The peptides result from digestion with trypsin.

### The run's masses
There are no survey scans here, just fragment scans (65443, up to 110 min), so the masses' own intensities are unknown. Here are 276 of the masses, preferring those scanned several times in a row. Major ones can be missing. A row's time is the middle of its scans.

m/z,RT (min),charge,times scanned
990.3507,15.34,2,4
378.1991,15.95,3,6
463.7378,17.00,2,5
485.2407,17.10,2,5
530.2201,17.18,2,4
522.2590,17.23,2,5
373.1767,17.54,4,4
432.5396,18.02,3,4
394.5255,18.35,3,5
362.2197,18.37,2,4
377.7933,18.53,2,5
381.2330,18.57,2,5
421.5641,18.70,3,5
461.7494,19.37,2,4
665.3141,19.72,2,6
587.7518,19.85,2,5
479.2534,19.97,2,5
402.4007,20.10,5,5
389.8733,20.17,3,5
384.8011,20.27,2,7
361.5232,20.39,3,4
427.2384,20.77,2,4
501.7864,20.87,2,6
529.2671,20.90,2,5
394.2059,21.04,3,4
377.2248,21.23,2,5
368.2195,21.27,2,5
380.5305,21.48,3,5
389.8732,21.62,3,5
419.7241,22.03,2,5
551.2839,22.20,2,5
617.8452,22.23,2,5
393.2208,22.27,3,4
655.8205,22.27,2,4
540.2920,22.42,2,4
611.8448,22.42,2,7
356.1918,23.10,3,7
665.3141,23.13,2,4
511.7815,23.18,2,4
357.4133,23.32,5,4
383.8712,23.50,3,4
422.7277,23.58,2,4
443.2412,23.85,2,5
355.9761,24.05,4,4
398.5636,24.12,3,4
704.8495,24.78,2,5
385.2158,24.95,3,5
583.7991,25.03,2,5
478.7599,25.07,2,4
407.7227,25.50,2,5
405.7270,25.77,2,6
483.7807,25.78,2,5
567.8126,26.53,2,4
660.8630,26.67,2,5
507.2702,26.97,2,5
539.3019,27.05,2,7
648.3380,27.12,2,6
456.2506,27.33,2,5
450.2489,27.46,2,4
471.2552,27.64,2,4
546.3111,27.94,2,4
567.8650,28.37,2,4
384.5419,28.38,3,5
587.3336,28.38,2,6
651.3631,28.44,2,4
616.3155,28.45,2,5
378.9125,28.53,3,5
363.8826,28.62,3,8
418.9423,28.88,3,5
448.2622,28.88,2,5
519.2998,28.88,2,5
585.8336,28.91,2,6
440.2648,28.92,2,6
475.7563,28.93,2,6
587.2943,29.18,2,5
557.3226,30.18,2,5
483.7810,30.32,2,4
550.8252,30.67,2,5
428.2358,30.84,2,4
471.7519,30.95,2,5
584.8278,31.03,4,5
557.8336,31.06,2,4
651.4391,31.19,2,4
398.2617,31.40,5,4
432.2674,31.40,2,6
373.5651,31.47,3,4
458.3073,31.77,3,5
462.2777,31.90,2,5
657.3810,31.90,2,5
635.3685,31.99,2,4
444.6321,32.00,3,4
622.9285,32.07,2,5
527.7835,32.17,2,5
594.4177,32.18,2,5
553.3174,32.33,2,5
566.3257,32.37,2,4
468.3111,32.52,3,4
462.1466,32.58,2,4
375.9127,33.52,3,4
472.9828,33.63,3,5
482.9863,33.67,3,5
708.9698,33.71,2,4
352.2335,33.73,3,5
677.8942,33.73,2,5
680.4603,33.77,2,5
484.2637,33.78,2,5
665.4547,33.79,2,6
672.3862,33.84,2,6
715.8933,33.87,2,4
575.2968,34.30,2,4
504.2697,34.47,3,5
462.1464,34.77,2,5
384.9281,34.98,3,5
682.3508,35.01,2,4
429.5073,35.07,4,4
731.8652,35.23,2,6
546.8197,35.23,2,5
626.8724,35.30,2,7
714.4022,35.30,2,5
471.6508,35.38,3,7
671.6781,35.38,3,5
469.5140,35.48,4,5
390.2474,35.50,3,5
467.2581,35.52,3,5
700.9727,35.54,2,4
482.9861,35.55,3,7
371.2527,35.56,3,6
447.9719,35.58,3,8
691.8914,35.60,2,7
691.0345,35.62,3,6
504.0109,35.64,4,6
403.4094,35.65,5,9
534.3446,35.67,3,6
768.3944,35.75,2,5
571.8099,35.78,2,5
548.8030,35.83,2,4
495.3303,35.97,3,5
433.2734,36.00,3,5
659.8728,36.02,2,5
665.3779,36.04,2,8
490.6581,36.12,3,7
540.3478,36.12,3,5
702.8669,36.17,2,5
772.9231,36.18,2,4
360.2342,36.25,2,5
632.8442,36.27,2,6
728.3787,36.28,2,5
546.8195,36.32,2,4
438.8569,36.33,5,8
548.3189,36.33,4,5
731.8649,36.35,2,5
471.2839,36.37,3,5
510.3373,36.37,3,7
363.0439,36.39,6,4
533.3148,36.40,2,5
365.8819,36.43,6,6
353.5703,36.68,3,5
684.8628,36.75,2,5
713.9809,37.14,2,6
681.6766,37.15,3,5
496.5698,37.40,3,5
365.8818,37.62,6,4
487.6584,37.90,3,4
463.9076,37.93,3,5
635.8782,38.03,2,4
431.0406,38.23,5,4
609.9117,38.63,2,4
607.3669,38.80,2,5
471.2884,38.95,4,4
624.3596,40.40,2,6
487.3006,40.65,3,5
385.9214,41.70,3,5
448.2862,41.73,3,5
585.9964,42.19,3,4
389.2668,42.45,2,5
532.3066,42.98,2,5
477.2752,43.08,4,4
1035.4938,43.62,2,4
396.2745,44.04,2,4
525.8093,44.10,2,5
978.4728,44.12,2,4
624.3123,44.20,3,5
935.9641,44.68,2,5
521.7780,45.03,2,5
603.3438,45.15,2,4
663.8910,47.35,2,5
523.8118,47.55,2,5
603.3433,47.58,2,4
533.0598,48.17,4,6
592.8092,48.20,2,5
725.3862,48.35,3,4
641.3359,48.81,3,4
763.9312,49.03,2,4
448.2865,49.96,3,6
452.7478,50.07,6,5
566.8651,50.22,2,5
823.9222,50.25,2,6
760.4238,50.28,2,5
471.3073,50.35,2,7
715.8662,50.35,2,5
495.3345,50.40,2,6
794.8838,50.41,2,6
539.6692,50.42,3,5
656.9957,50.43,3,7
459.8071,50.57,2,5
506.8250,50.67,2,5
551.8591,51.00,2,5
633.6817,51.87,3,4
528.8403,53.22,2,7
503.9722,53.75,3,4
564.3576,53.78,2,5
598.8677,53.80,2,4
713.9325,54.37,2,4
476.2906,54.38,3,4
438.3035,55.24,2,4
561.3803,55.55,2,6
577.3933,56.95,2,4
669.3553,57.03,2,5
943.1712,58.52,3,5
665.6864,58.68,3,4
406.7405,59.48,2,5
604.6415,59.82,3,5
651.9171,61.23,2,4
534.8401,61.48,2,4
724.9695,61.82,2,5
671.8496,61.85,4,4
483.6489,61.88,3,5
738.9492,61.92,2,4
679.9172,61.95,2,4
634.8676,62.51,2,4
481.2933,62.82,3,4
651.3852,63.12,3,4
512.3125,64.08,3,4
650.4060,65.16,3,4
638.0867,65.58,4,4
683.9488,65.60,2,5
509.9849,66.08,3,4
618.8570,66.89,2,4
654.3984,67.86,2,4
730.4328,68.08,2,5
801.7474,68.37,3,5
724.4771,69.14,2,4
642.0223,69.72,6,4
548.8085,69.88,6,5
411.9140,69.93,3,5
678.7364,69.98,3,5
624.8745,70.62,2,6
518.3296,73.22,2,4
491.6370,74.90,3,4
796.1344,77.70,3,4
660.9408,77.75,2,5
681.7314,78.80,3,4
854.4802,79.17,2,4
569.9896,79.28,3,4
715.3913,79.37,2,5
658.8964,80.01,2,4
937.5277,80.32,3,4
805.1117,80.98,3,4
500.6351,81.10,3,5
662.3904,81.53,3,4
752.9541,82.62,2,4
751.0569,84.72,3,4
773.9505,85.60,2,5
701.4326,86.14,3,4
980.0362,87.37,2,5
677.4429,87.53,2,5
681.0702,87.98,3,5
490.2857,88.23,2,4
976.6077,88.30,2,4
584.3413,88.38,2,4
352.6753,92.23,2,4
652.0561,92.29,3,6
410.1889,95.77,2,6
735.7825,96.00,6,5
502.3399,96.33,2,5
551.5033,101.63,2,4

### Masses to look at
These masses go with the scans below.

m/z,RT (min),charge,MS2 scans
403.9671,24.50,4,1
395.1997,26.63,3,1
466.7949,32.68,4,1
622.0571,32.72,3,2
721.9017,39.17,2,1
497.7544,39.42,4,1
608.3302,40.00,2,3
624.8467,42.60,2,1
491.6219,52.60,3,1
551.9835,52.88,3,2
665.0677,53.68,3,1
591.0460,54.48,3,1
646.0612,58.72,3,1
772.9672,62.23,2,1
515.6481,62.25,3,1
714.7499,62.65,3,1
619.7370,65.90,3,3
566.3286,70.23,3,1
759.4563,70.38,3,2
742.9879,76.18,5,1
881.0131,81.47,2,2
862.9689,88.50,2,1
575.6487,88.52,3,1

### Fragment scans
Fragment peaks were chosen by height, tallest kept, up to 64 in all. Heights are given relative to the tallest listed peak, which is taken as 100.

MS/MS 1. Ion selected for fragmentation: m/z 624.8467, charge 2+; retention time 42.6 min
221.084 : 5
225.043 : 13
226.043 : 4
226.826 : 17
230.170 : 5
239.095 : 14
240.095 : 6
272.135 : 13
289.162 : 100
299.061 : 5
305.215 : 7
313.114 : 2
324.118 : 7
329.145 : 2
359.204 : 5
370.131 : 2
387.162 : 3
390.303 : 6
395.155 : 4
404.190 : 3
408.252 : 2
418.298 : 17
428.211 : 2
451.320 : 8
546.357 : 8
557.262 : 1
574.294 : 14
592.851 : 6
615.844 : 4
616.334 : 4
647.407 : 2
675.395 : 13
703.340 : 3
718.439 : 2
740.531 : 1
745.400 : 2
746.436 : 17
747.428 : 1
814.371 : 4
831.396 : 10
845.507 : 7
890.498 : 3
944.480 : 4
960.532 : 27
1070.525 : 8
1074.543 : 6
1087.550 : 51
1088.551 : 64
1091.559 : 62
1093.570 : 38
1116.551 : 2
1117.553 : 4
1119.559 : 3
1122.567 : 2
Marked peaks:
y2+ 289.162
y3+ 404.190
y5+ 574.294
y6+ 703.340
y7+ 831.396
b1+ 418.298
b2+ 546.357
b3+ 675.395
b4+ 746.436
b5+ 845.507
b6+ 960.532
y2-NH3+ 272.135
y3-NH3+ 387.162
y5-NH3+ 557.262
y7-NH3+ 814.371
a1+ 390.303
a3+ 647.407
a4+ 718.439
parent-H2O++ 615.844
parent-NH3++ 616.334
internal-QEA 329.145
internal-QEAV 428.211
whole tag 305.215
Interpretation: (+304.21)-IQEAVDNR
Estimated confidence: secure, 99%

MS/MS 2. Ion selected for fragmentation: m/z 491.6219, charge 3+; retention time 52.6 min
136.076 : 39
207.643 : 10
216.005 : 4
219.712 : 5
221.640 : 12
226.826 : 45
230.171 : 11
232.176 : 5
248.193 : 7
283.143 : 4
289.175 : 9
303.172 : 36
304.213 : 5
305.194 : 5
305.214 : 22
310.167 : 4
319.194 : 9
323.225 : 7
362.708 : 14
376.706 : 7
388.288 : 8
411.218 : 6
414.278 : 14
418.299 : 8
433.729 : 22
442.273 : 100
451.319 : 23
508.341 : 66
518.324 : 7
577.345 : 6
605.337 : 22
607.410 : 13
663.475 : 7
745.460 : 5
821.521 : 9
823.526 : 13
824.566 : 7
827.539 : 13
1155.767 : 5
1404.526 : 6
Marked peaks:
y1+ 451.319
y2+ 508.341
y3+ 607.410
b1+ 442.273
b1++ 221.640
b2+ 605.337
b2++ 303.172
b3++ 376.706
b4++ 433.729
a1+ 414.278
a2+ 577.345
immonium Y 136.076
whole tag 305.214
Interpretation: (+304.21)-HYFNVGK(+304.21)
Estimated confidence: secure, 99%

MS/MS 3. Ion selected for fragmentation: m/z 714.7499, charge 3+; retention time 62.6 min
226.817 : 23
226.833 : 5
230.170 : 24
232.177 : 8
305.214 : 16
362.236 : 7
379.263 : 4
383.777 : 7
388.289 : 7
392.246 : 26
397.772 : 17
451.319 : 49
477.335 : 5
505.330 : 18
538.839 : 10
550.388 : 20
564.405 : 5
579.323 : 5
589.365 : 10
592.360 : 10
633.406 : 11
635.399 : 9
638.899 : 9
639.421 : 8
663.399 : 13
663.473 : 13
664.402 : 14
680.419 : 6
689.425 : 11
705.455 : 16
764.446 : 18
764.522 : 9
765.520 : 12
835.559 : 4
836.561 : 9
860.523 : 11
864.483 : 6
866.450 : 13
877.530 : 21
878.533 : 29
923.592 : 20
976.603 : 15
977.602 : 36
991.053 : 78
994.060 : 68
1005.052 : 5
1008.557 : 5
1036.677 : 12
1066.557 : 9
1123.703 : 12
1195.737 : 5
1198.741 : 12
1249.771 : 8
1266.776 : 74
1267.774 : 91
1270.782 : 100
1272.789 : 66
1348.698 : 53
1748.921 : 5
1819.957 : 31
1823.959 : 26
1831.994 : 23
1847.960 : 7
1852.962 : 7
Marked peaks:
y4+ 579.323
y6+ 866.450
y8+ 1066.557
y11+ 1348.698
b1+ 362.236
b2++ 397.772
b5++ 538.839
b6++ 589.365
b7++ 638.899
b8++ 689.425
b8-H2O++ 680.419
whole tag 305.214
Interpretation: (+304.21)-GK(+304.21)PGQTVTWYQLR
Estimated confidence: probable, 90%
Likely interfering peptide: (+304.21)-SISATLVK(+304.21) [z=2] - y1+ 451.319, b2+ 505.330, y2+ 550.388, b3+ 592.360, b4+ 663.399, y3+ 663.473, b5+ 764.446, y4+ 764.522, y5+ 835.559, b6+ 877.530, b7+ 976.603

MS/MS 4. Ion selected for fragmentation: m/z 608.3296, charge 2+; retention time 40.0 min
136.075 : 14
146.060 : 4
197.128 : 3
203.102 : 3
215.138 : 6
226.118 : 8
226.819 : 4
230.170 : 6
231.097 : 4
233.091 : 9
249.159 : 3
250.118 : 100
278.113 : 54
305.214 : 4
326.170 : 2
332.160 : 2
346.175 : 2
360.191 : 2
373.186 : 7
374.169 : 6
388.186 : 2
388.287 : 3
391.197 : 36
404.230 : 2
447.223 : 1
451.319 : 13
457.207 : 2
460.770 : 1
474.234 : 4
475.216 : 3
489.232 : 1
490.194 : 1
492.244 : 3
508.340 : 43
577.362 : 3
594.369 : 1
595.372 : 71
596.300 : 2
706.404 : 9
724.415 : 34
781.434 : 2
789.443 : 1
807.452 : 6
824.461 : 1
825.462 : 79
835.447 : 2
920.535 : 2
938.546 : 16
Marked peaks:
y1+ 451.319
y2+ 508.340
y3+ 595.372
y4+ 724.415
y5+ 825.462
y6+ 938.546
b2+ 278.113
b3+ 391.197
b4+ 492.244
y3-H2O+ 577.362
y4-H2O+ 706.404
y5-H2O+ 807.452
y5-H2O++ 404.230
y6-H2O+ 920.535
y6-H2O++ 460.770
b3-H2O+ 373.186
b3-NH3+ 374.169
b4-H2O+ 474.234
b4-NH3+ 475.216
a2+ 250.118
internal-IT-H2O 197.128
internal-TE-CO 203.102
internal-IT 215.138
internal-TE 231.097
immonium Y 136.075
whole tag 305.214
Interpretation: NYITESGK(+304.21)
Estimated confidence: secure, 99%

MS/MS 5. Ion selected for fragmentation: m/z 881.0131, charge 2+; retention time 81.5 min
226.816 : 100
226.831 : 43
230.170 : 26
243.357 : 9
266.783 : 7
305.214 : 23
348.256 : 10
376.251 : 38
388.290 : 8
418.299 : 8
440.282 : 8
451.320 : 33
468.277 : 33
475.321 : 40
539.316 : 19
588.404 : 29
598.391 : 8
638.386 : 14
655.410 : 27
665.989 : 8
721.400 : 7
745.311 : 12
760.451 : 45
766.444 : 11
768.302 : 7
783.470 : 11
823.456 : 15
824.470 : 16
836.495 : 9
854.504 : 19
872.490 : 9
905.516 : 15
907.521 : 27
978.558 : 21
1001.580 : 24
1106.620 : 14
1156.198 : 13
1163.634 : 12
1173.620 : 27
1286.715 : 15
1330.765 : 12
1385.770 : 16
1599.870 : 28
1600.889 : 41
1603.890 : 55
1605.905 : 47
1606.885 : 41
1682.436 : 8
Marked peaks:
y1+ 451.320
y2+ 598.391
y3+ 655.410
y4+ 783.470
y5+ 854.504
y6+ 1001.580
y8+ 1173.620
y9+ 1286.715
y10+ 1385.770
b1+ 376.251
b2+ 475.321
b3+ 588.404
b5+ 760.451
b6+ 907.521
b7+ 978.558
b8+ 1106.620
b9+ 1163.634
y3-NH3+ 638.386
y4-NH3+ 766.444
a1+ 348.256
parent-NH3++ 872.490
whole tag 305.214
Interpretation: (+304.21)-AVIGDFAQGFK(+304.21)
Estimated confidence: secure, 99%

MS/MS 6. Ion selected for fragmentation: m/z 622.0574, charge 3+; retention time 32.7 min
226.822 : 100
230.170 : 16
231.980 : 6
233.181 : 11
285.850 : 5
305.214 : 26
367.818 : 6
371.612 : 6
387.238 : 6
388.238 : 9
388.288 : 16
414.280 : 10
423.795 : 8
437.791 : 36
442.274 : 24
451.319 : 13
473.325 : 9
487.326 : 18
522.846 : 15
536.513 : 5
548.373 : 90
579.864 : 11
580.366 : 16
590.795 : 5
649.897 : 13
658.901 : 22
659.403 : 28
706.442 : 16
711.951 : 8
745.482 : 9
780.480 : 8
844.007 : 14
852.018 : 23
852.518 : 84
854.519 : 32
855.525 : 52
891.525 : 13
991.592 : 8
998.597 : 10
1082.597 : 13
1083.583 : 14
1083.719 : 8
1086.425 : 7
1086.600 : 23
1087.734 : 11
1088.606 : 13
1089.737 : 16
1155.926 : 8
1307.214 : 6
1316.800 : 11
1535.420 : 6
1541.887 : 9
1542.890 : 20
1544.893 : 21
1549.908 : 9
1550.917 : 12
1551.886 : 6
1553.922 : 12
Marked peaks:
y1+ 451.319
y2+ 548.373
y4+ 706.442
y6+ 891.525
y8++ 711.951
b1+ 442.274
b2++ 437.791
b3++ 487.326
b4++ 522.846
b5++ 579.864
b7+ 1316.800
b7++ 658.901
b7-H2O++ 649.897
a1+ 414.280
whole tag 305.214
b7++ isotope 659.403
Interpretation: (+304.21)-HK(+304.21)VANSAPK(+304.21)
Estimated confidence: secure, 99%

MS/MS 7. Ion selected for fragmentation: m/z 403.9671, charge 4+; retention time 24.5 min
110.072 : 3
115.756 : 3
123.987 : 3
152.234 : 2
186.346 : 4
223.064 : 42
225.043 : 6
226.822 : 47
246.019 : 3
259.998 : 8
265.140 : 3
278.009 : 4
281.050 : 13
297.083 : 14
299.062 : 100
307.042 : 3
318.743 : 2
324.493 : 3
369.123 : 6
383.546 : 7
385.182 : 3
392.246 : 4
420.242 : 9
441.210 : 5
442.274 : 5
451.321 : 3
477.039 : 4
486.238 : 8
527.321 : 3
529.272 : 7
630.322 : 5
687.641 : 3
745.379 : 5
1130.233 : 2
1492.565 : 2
Marked peaks: none
Interpretation: no peptide assigned

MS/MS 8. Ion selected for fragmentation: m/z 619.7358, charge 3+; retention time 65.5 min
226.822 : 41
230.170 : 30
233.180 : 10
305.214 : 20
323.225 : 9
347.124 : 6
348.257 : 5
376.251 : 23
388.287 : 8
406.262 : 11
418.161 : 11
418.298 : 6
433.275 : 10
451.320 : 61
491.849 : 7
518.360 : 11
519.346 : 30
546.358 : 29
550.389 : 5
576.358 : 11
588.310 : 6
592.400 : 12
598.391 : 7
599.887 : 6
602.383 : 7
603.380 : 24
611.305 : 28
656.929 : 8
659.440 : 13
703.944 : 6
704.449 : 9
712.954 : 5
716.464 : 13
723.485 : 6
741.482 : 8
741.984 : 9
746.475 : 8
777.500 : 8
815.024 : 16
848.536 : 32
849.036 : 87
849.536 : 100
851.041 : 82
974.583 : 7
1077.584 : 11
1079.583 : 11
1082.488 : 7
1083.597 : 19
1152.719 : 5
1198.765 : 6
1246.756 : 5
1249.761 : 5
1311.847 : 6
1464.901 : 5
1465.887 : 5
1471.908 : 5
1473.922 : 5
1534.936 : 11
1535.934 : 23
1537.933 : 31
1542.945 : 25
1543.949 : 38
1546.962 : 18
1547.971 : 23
Marked peaks:
y1+ 451.320
y3++ 491.849
y5+ 1198.765
y5++ 599.887
y6+ 1311.847
y8++ 741.482
b1+ 376.251
b2+ 433.275
b3+ 546.358
b4+ 659.440
b5+ 746.475
b7+ 974.583
b8++ 703.944
a1+ 348.257
a3+ 518.360
whole tag 305.214
b8++ isotope 704.449
y8++ isotope 741.984
Interpretation: (+304.21)-AGILSEVK(+304.21)K(+304.21)
Estimated confidence: secure, 99%

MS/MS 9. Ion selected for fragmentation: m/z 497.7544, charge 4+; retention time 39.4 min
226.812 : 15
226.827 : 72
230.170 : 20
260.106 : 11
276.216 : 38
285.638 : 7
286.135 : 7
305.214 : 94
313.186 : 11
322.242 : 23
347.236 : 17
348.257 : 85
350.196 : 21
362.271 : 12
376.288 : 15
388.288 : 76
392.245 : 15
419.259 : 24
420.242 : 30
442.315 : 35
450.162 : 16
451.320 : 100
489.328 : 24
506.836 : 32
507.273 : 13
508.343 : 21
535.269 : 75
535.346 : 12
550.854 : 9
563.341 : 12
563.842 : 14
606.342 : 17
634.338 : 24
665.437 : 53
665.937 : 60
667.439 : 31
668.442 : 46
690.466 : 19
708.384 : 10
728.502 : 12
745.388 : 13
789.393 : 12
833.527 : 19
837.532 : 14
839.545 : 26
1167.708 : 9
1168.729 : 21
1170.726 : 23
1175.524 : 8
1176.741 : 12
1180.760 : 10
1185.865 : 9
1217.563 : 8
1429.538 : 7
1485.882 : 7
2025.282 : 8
Marked peaks: none
Interpretation: none found

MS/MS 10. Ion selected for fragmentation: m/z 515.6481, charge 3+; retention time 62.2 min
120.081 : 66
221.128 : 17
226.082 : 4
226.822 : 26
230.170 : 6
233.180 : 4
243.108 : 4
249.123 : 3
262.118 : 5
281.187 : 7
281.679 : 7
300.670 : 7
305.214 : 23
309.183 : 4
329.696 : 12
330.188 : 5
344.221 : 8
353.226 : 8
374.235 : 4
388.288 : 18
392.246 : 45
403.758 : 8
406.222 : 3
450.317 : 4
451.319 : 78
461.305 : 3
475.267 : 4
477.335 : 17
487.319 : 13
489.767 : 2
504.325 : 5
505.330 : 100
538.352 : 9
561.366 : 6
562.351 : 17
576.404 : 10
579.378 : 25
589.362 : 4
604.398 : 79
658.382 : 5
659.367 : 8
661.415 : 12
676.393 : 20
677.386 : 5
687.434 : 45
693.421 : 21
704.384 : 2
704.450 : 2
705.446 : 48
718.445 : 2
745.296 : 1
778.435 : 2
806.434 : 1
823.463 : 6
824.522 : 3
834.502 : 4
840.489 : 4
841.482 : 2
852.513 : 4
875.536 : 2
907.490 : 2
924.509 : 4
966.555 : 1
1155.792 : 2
Marked peaks:
y1+ 451.319
y2+ 579.378
y3+ 693.421
y4+ 840.489
b1+ 392.246
b2+ 505.330
b3+ 604.398
b4+ 705.446
b5+ 852.513
b6+ 966.555
y2-H2O+ 561.366
y2-NH3+ 562.351
y2-NH3++ 281.679
y3-NH3+ 676.393
y4-NH3+ 823.463
y5-NH3+ 924.509
b2-H2O+ 487.319
b4-H2O+ 687.434
b5-H2O+ 834.502
a2+ 477.335
a3+ 576.404
a5+ 824.522
internal-TF-CO 221.128
internal-NQ 243.108
internal-TF 249.123
internal-FN 262.118
immonium F 120.081
whole tag 305.214
Interpretation: (+304.21)-SIVTFNQK(+304.21)
Estimated confidence: secure, 99%

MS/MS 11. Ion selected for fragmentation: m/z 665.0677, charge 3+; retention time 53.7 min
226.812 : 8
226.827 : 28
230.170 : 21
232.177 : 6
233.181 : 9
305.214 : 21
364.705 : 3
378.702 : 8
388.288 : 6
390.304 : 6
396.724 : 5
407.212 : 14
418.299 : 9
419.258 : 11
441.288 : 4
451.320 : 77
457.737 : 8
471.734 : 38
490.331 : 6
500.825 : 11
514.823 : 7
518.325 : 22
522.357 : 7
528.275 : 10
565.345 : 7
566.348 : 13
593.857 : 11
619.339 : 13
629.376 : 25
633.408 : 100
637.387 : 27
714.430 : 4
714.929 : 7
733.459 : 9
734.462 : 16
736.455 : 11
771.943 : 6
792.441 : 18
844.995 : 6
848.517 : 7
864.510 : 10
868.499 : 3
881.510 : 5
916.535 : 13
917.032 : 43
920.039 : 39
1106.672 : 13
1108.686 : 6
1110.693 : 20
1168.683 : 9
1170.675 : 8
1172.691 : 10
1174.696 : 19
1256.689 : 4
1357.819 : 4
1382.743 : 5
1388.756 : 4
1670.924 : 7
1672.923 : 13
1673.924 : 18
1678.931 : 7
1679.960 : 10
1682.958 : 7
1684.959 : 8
Marked peaks:
y1+ 451.320
y2+ 566.348
y3+ 637.387
y4+ 736.455
y6+ 864.510
y10+ 1256.689
b3++ 441.288
b4++ 514.823
b5++ 565.345
b6++ 593.857
b7++ 629.376
b9++ 714.430
b10++ 771.943
whole tag 305.214
Interpretation: (+304.21)-K(+304.21)GSFTGAVADK(+304.21)
Estimated confidence: secure, 99%

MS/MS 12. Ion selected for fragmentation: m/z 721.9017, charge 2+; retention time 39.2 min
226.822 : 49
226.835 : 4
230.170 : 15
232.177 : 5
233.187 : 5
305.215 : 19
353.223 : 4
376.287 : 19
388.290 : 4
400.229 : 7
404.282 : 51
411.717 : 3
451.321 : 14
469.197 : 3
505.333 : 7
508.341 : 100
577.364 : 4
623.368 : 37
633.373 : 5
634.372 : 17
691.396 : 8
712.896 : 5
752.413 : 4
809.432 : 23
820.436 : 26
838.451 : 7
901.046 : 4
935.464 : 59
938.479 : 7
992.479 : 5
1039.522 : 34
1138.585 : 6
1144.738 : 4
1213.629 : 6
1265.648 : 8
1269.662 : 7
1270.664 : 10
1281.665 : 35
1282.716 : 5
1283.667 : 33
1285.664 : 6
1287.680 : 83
Marked peaks:
y1+ 451.321
y2+ 508.341
y3+ 623.368
y4+ 752.413
y5+ 809.432
y6+ 938.479
y7+ 1039.522
b1+ 404.282
b2+ 505.333
b3+ 634.372
b4+ 691.396
b5+ 820.436
b6+ 935.464
b7+ 992.479
a1+ 376.287
parent-H2O++ 712.896
whole tag 305.215
Interpretation: (+304.21)-VTEGEN(+0.98)GK(+304.21)
Estimated confidence: secure, 99%

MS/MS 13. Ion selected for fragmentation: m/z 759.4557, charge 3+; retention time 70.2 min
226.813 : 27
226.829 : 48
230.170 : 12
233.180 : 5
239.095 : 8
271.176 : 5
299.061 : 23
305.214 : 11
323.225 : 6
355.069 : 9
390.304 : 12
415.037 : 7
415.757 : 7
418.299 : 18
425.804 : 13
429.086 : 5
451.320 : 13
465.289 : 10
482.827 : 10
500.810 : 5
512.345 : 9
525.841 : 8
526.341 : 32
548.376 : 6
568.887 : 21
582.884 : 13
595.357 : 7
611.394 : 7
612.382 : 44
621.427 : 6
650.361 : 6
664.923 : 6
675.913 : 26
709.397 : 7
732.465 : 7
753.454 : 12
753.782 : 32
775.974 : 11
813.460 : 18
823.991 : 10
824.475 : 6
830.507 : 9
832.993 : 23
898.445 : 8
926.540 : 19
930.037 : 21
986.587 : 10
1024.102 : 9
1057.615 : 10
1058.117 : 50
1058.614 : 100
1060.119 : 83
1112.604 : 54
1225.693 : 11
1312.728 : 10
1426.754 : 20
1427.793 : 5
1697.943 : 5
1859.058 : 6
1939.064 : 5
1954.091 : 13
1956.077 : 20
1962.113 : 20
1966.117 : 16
Marked peaks:
y5+ 612.382
y7+ 813.460
y8+ 926.540
y10+ 1112.604
y11+ 1225.693
y12+ 1312.728
y13+ 1426.754
y14+ 1859.058
y14++ 930.037
b1+ 418.299
b2++ 425.804
b3++ 482.827
b4++ 526.341
b5++ 582.884
b6++ 611.394
b7++ 675.913
b8++ 732.465
b9++ 775.974
b10++ 832.993
y2-NH3+ 271.176
y5-NH3+ 595.357
y6-NH3+ 709.397
b10-H2O++ 823.991
b10-NH3++ 824.475
a1+ 390.304
parent-H2O+++ 753.454
parent-NH3+++ 753.782
whole tag 305.214
Interpretation: (+304.21)-IK(+304.21)NSIGQ(+0.98)LSNPVQIR
Estimated confidence: secure, 99%

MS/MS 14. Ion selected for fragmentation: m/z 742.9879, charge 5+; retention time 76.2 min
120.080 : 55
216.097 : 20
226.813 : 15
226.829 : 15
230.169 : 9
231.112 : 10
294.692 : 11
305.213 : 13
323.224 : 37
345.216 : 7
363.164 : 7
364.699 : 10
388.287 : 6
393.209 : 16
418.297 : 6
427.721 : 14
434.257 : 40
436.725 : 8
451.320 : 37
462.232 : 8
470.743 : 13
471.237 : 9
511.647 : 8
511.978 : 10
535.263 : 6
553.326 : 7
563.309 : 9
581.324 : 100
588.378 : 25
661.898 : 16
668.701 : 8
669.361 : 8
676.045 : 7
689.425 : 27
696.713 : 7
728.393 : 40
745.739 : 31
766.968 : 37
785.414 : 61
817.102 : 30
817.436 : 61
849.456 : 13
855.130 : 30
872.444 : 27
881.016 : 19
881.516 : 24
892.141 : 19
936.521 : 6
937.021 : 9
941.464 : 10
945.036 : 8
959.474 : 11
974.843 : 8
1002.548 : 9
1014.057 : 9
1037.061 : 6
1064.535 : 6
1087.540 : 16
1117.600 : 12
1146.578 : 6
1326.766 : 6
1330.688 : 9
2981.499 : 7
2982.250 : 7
Marked peaks:
b1+ 434.257
b2+ 581.324
b3+ 728.393
b4+ 785.414
b5+ 872.444
b6+ 959.474
b7+ 1087.540
b2-H2O+ 563.309
b6-H2O+ 941.464
a2+ 553.326
internal-SQF 363.164
immonium F 120.080
whole tag 305.213
Interpretation: (+304.21)-EFFGSSQLSQFM(+15.99)DQTNPLSEITHK(+304.21)RR selected as M+3
Estimated confidence: uncertain, 55%
Also possible: (+304.21)-EFFGSSQLSQFMDQTNPLSEITH(+15.99)K(+304.21)RR selected as M+3 - outside chance, 10%; (+304.21)-EFFGSSQLSQFMDQTNP(+15.99)LSEITHK(+304.21)RR selected as M+3 - outside chance, 10%; other - outside chance, 25%
These differ only in where the modification sits.

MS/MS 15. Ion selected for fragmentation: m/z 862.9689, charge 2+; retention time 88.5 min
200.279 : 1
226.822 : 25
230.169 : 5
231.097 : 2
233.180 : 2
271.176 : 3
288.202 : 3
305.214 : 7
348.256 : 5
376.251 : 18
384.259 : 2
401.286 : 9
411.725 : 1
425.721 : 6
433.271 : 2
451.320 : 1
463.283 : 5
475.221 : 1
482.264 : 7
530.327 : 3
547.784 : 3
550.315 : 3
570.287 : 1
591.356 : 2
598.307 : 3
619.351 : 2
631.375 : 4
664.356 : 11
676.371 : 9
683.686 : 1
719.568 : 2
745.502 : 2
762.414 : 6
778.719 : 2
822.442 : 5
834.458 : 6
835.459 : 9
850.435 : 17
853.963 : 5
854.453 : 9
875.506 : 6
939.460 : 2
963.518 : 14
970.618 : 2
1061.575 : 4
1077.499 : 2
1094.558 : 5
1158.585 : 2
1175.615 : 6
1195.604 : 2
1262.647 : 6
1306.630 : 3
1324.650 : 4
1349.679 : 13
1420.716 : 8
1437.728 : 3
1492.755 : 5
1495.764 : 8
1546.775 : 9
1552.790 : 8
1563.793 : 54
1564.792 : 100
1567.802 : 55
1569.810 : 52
Marked peaks:
y2+ 288.202
y3+ 401.286
y4+ 530.327
y5+ 631.375
y6+ 762.414
y7+ 875.506
y8+ 1061.575
y9+ 1175.615
y10+ 1262.647
y11+ 1349.679
b1+ 376.251
b2+ 463.283
b3+ 550.315
b4+ 664.356
b5+ 850.435
b6+ 963.518
b7+ 1094.558
b8+ 1195.604
b9+ 1324.650
b10+ 1437.728
y2-NH3+ 271.176
y3-NH3+ 384.259
y9-NH3+ 1158.585
b9-H2O+ 1306.630
b10-NH3+ 1420.716
a1+ 348.256
a5+ 822.442
parent-H2O++ 853.963
parent-NH3++ 854.453
internal-IMTE 475.221
whole tag 305.214
Interpretation: (+304.21)-ASSNWIMTELLR
Estimated confidence: secure, 99%

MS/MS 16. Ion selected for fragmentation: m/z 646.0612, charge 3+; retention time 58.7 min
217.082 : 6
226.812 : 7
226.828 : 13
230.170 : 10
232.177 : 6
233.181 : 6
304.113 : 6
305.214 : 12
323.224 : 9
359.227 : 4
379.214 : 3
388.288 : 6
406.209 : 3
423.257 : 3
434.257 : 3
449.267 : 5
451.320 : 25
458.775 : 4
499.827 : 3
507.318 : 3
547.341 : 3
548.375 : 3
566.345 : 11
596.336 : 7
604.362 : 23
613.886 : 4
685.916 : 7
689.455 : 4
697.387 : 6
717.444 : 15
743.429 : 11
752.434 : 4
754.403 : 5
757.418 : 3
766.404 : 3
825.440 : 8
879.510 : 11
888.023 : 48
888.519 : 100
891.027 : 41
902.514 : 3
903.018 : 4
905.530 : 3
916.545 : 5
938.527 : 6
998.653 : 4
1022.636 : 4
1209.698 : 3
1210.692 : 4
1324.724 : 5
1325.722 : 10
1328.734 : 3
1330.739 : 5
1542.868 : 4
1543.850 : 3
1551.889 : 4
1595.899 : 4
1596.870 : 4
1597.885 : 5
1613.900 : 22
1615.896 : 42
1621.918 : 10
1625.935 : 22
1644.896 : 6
Marked peaks:
y1+ 451.320
y2+ 566.345
y3+ 998.653
y3++ 499.827
b2+ 449.267
b3+ 596.336
b4+ 697.387
b5+ 754.403
b6+ 825.440
b7+ 938.527
b8++ 685.916
b9++ 743.429
whole tag 305.214
Interpretation: (+304.21)-GSFTGALK(+304.21)DK(+304.21)
Estimated confidence: secure, 99%

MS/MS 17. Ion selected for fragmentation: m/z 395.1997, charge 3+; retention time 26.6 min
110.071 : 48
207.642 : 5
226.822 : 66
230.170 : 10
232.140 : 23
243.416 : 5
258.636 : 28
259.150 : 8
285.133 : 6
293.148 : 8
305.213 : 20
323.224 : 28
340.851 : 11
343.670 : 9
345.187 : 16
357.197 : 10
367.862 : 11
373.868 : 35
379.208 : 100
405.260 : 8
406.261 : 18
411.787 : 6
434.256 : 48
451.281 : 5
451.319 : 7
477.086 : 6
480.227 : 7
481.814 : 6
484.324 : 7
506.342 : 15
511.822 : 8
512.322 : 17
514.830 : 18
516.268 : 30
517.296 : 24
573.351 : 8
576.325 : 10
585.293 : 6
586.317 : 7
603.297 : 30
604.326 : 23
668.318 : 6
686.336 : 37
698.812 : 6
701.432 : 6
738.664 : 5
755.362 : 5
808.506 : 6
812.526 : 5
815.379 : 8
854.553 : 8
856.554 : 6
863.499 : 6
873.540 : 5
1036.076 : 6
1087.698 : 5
Marked peaks:
y2+ 232.140
y3+ 379.208
y4+ 516.268
y4++ 258.636
y5+ 603.297
b1+ 434.256
b3+ 668.318
y5-H2O+ 585.293
y5-H2O++ 293.148
y6-CH4SO+ 686.336
b2-CH4SO+ 517.296
b3-CH4SO+ 604.326
a1+ 406.261
parent-CH4SO+++ 373.868
immonium H 110.071
whole tag 305.213
Interpretation: (+304.21)-EM(+15.99)SHFGR
Estimated confidence: secure, 98%

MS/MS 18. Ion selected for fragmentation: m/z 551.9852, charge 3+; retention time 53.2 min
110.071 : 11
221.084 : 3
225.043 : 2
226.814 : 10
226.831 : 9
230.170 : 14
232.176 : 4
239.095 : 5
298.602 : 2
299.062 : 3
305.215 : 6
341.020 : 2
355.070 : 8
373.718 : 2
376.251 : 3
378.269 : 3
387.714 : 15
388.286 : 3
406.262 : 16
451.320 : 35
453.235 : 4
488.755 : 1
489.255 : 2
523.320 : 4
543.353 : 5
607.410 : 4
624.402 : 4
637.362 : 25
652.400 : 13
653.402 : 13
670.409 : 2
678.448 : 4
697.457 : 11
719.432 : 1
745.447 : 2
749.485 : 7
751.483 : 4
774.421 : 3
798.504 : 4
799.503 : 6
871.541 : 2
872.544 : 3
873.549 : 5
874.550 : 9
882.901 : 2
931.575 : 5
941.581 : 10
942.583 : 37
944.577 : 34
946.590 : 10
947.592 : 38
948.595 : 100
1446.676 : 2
Marked peaks:
y1+ 451.320
y3+ 607.410
y4+ 678.448
y5+ 749.485
b1+ 376.251
b2+ 523.320
b3+ 637.362
b4+ 774.421
b4++ 387.714
b5++ 453.235
b6++ 488.755
immonium H 110.071
whole tag 305.215
Interpretation: (+304.21)-AFNHMAAGVK(+304.21)
Estimated confidence: secure, 99%

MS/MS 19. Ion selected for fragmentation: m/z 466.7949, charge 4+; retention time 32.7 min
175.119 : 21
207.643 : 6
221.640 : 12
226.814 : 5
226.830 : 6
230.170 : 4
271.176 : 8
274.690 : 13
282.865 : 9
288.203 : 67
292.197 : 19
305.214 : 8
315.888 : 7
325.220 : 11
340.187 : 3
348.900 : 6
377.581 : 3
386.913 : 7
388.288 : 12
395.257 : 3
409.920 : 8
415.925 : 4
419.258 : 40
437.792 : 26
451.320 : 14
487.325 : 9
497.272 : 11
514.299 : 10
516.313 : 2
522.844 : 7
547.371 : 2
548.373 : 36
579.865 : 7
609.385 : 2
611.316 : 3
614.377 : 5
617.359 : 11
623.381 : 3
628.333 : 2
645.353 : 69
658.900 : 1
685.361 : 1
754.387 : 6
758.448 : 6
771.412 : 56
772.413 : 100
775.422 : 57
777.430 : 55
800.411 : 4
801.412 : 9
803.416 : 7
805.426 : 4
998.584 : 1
The same neutral mass as scan 6, in a different charge state and at about the same time. The peaks in common include scan 6's b2++, b3++, b4++, b5++, b7++, y1+ and y2+.
Marked peaks:
y1+ 451.320
y2+ 548.373
y2++ 274.690
b1++ 221.640
b2++ 437.792
b2+++ 292.197
b3++ 487.325
b3+++ 325.220
b4++ 522.844
b4+++ 348.900
b5++ 579.865
b5+++ 386.913
b6++ 623.381
b6+++ 415.925
b7++ 658.900
b6-H2O++ 614.377
whole tag 305.214
Interpretation: (+304.21)-HK(+304.21)VANSAPK(+304.21)
Estimated confidence: secure, 99%

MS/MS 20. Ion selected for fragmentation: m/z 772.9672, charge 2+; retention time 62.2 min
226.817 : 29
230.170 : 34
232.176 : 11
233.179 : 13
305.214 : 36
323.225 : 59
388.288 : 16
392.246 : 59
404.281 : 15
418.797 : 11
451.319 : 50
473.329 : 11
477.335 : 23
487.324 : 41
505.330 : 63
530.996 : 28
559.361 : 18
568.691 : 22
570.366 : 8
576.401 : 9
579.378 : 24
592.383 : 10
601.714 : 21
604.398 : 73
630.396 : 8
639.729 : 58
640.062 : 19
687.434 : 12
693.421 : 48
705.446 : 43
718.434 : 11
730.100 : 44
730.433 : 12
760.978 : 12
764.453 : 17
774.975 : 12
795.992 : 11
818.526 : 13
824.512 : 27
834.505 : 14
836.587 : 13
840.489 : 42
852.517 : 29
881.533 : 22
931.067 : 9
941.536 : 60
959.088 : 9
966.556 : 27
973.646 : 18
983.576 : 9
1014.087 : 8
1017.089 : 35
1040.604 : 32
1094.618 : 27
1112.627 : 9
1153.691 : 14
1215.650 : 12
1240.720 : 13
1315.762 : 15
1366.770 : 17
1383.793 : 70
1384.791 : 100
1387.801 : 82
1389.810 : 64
The same neutral mass as scan 10, at another charge and at about the same time. The peaks in common include scan 10's b3+, b4+, b5+, b6+, y1+, y2+, y3+ and y4+.
Marked peaks:
y1+ 451.319
y2+ 579.378
y3+ 693.421
y4+ 840.489
y5+ 941.536
y6+ 1040.604
y7+ 1153.691
b1+ 392.246
b2+ 505.330
b3+ 604.398
b4+ 705.446
b5+ 852.517
b6+ 966.556
b7+ 1094.618
b2-H2O+ 487.324
b4-H2O+ 687.434
b5-H2O+ 834.505
a2+ 477.335
a3+ 576.401
parent-NH3++ 764.453
whole tag 305.214
Interpretation: (+304.21)-SIVTFNQK(+304.21)
Estimated confidence: secure, 99%

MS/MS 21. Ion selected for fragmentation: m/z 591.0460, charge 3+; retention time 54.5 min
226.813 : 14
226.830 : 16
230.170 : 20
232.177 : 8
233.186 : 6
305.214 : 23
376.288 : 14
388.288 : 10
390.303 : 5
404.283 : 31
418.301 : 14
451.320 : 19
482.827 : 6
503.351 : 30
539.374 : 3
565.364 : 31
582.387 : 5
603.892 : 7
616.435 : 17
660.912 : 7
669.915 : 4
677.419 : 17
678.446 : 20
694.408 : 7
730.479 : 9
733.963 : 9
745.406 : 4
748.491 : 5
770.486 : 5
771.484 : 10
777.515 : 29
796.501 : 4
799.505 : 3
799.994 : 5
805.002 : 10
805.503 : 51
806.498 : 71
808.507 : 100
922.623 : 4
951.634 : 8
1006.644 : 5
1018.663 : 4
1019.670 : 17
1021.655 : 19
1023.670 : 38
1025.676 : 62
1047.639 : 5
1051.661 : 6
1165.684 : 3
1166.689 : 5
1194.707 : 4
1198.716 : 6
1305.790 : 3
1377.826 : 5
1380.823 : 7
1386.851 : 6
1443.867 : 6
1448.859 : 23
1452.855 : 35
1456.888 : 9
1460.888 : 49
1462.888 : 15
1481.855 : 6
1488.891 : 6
Marked peaks:
y1+ 451.320
y2+ 565.364
y3+ 694.408
y7++ 677.419
b1+ 418.301
b4++ 482.827
b5++ 539.374
b6++ 603.892
b7++ 660.912
a1+ 390.303
whole tag 305.214
Interpretation: (+304.21)-LGGK(+304.21)LENK(+304.21)
Estimated confidence: probable, 90%

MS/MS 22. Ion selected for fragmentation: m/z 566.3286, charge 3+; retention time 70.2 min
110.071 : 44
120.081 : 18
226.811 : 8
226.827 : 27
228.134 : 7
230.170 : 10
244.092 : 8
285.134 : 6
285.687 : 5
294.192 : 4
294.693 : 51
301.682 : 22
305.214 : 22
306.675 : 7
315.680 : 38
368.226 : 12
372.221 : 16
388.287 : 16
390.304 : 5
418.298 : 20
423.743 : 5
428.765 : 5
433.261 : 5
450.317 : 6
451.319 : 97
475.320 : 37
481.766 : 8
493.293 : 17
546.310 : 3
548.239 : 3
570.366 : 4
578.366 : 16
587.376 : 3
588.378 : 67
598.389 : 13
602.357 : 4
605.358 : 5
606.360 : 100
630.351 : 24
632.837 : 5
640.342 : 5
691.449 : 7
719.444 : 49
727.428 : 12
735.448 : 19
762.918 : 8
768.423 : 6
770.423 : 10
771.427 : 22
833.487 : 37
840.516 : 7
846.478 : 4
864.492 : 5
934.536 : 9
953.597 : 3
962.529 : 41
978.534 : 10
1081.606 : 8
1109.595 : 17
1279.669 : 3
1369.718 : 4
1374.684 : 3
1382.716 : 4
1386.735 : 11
Marked peaks:
y1+ 451.319
y2+ 588.378
y2++ 294.693
y3+ 735.448
y3++ 368.226
y4+ 864.492
y5+ 978.534
y6++ 546.310
y8+ 1279.669
y8++ 640.342
b1+ 418.298
b2+ 475.320
b3+ 606.360
b4+ 719.444
b5+ 833.487
b6+ 962.529
b7+ 1109.595
y2-H2O+ 570.366
y4-H2O+ 846.478
y4-H2O++ 423.743
a1+ 390.304
a3+ 578.366
a4+ 691.449
a6+ 934.536
a7+ 1081.606
internal-IN 228.134
internal-NE 244.092
internal-FH 285.134
immonium H 110.071
immonium F 120.081
whole tag 305.214
Interpretation: (+304.21)-LGMINEFHK(+304.21)
Estimated confidence: secure, 99%
Likely interfering peptide: (+304.21)-TSHILIEFK(+304.21) [z=3] - b2+ 493.293, y2+ 598.389, b3+ 630.351, y3+ 727.428, y4+ 840.516, y5+ 953.597

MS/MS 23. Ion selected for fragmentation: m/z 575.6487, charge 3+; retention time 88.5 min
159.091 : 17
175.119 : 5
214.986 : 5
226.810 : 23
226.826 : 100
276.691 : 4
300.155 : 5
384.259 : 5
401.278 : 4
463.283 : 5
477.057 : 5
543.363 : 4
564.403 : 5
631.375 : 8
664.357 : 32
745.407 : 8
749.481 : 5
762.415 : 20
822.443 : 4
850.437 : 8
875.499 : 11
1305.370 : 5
Same neutral mass as scan 15, in a different charge state and at about the same time. Recurring here: that scan's b2+, b4+, b5+, y5+, y6+ and y7+.
Marked peaks:
y1+ 175.119
y5+ 631.375
y6+ 762.415
y7+ 875.499
b2+ 463.283
b4+ 664.357
b5+ 850.437
y3-NH3+ 384.259
a5+ 822.443
immonium W 159.091
Interpretation: (+304.21)-ASSNWIMTELLR
Estimated confidence: secure, 99%

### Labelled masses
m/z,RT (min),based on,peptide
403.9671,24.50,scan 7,no label
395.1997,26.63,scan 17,(+304.21)-EM(+15.99)SHFGR
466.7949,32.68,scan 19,(+304.21)-HK(+304.21)VANSAPK(+304.21)
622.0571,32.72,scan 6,(+304.21)-HK(+304.21)VANSAPK(+304.21)
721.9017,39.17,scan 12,(+304.21)-VTEGEN(+0.98)GK(+304.21)
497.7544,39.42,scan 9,no label
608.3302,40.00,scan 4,NYITESGK(+304.21)
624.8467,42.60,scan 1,(+304.21)-IQEAVDNR
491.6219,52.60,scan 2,(+304.21)-HYFNVGK(+304.21)
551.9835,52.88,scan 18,(+304.21)-AFNHMAAGVK(+304.21)
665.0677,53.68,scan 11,(+304.21)-K(+304.21)GSFTGAVADK(+304.21)
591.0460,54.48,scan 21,(+304.21)-LGGK(+304.21)LENK(+304.21)
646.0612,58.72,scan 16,(+304.21)-GSFTGALK(+304.21)DK(+304.21)
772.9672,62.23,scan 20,(+304.21)-SIVTFNQK(+304.21)
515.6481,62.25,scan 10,(+304.21)-SIVTFNQK(+304.21)
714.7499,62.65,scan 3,(+304.21)-GK(+304.21)PGQTVTWYQLR
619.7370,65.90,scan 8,(+304.21)-AGILSEVK(+304.21)K(+304.21)
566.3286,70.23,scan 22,(+304.21)-LGMINEFHK(+304.21)
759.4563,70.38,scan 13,(+304.21)-IK(+304.21)NSIGQ(+0.98)LSNPVQIR
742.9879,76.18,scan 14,(+304.21)-EFFGSSQLSQFM(+15.99)DQTNPLSEITHK(+304.21)RR selected as M+3 (uncertain)
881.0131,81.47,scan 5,(+304.21)-AVIGDFAQGFK(+304.21)
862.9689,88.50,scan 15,(+304.21)-ASSNWIMTELLR
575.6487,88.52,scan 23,(+304.21)-ASSNWIMTELLR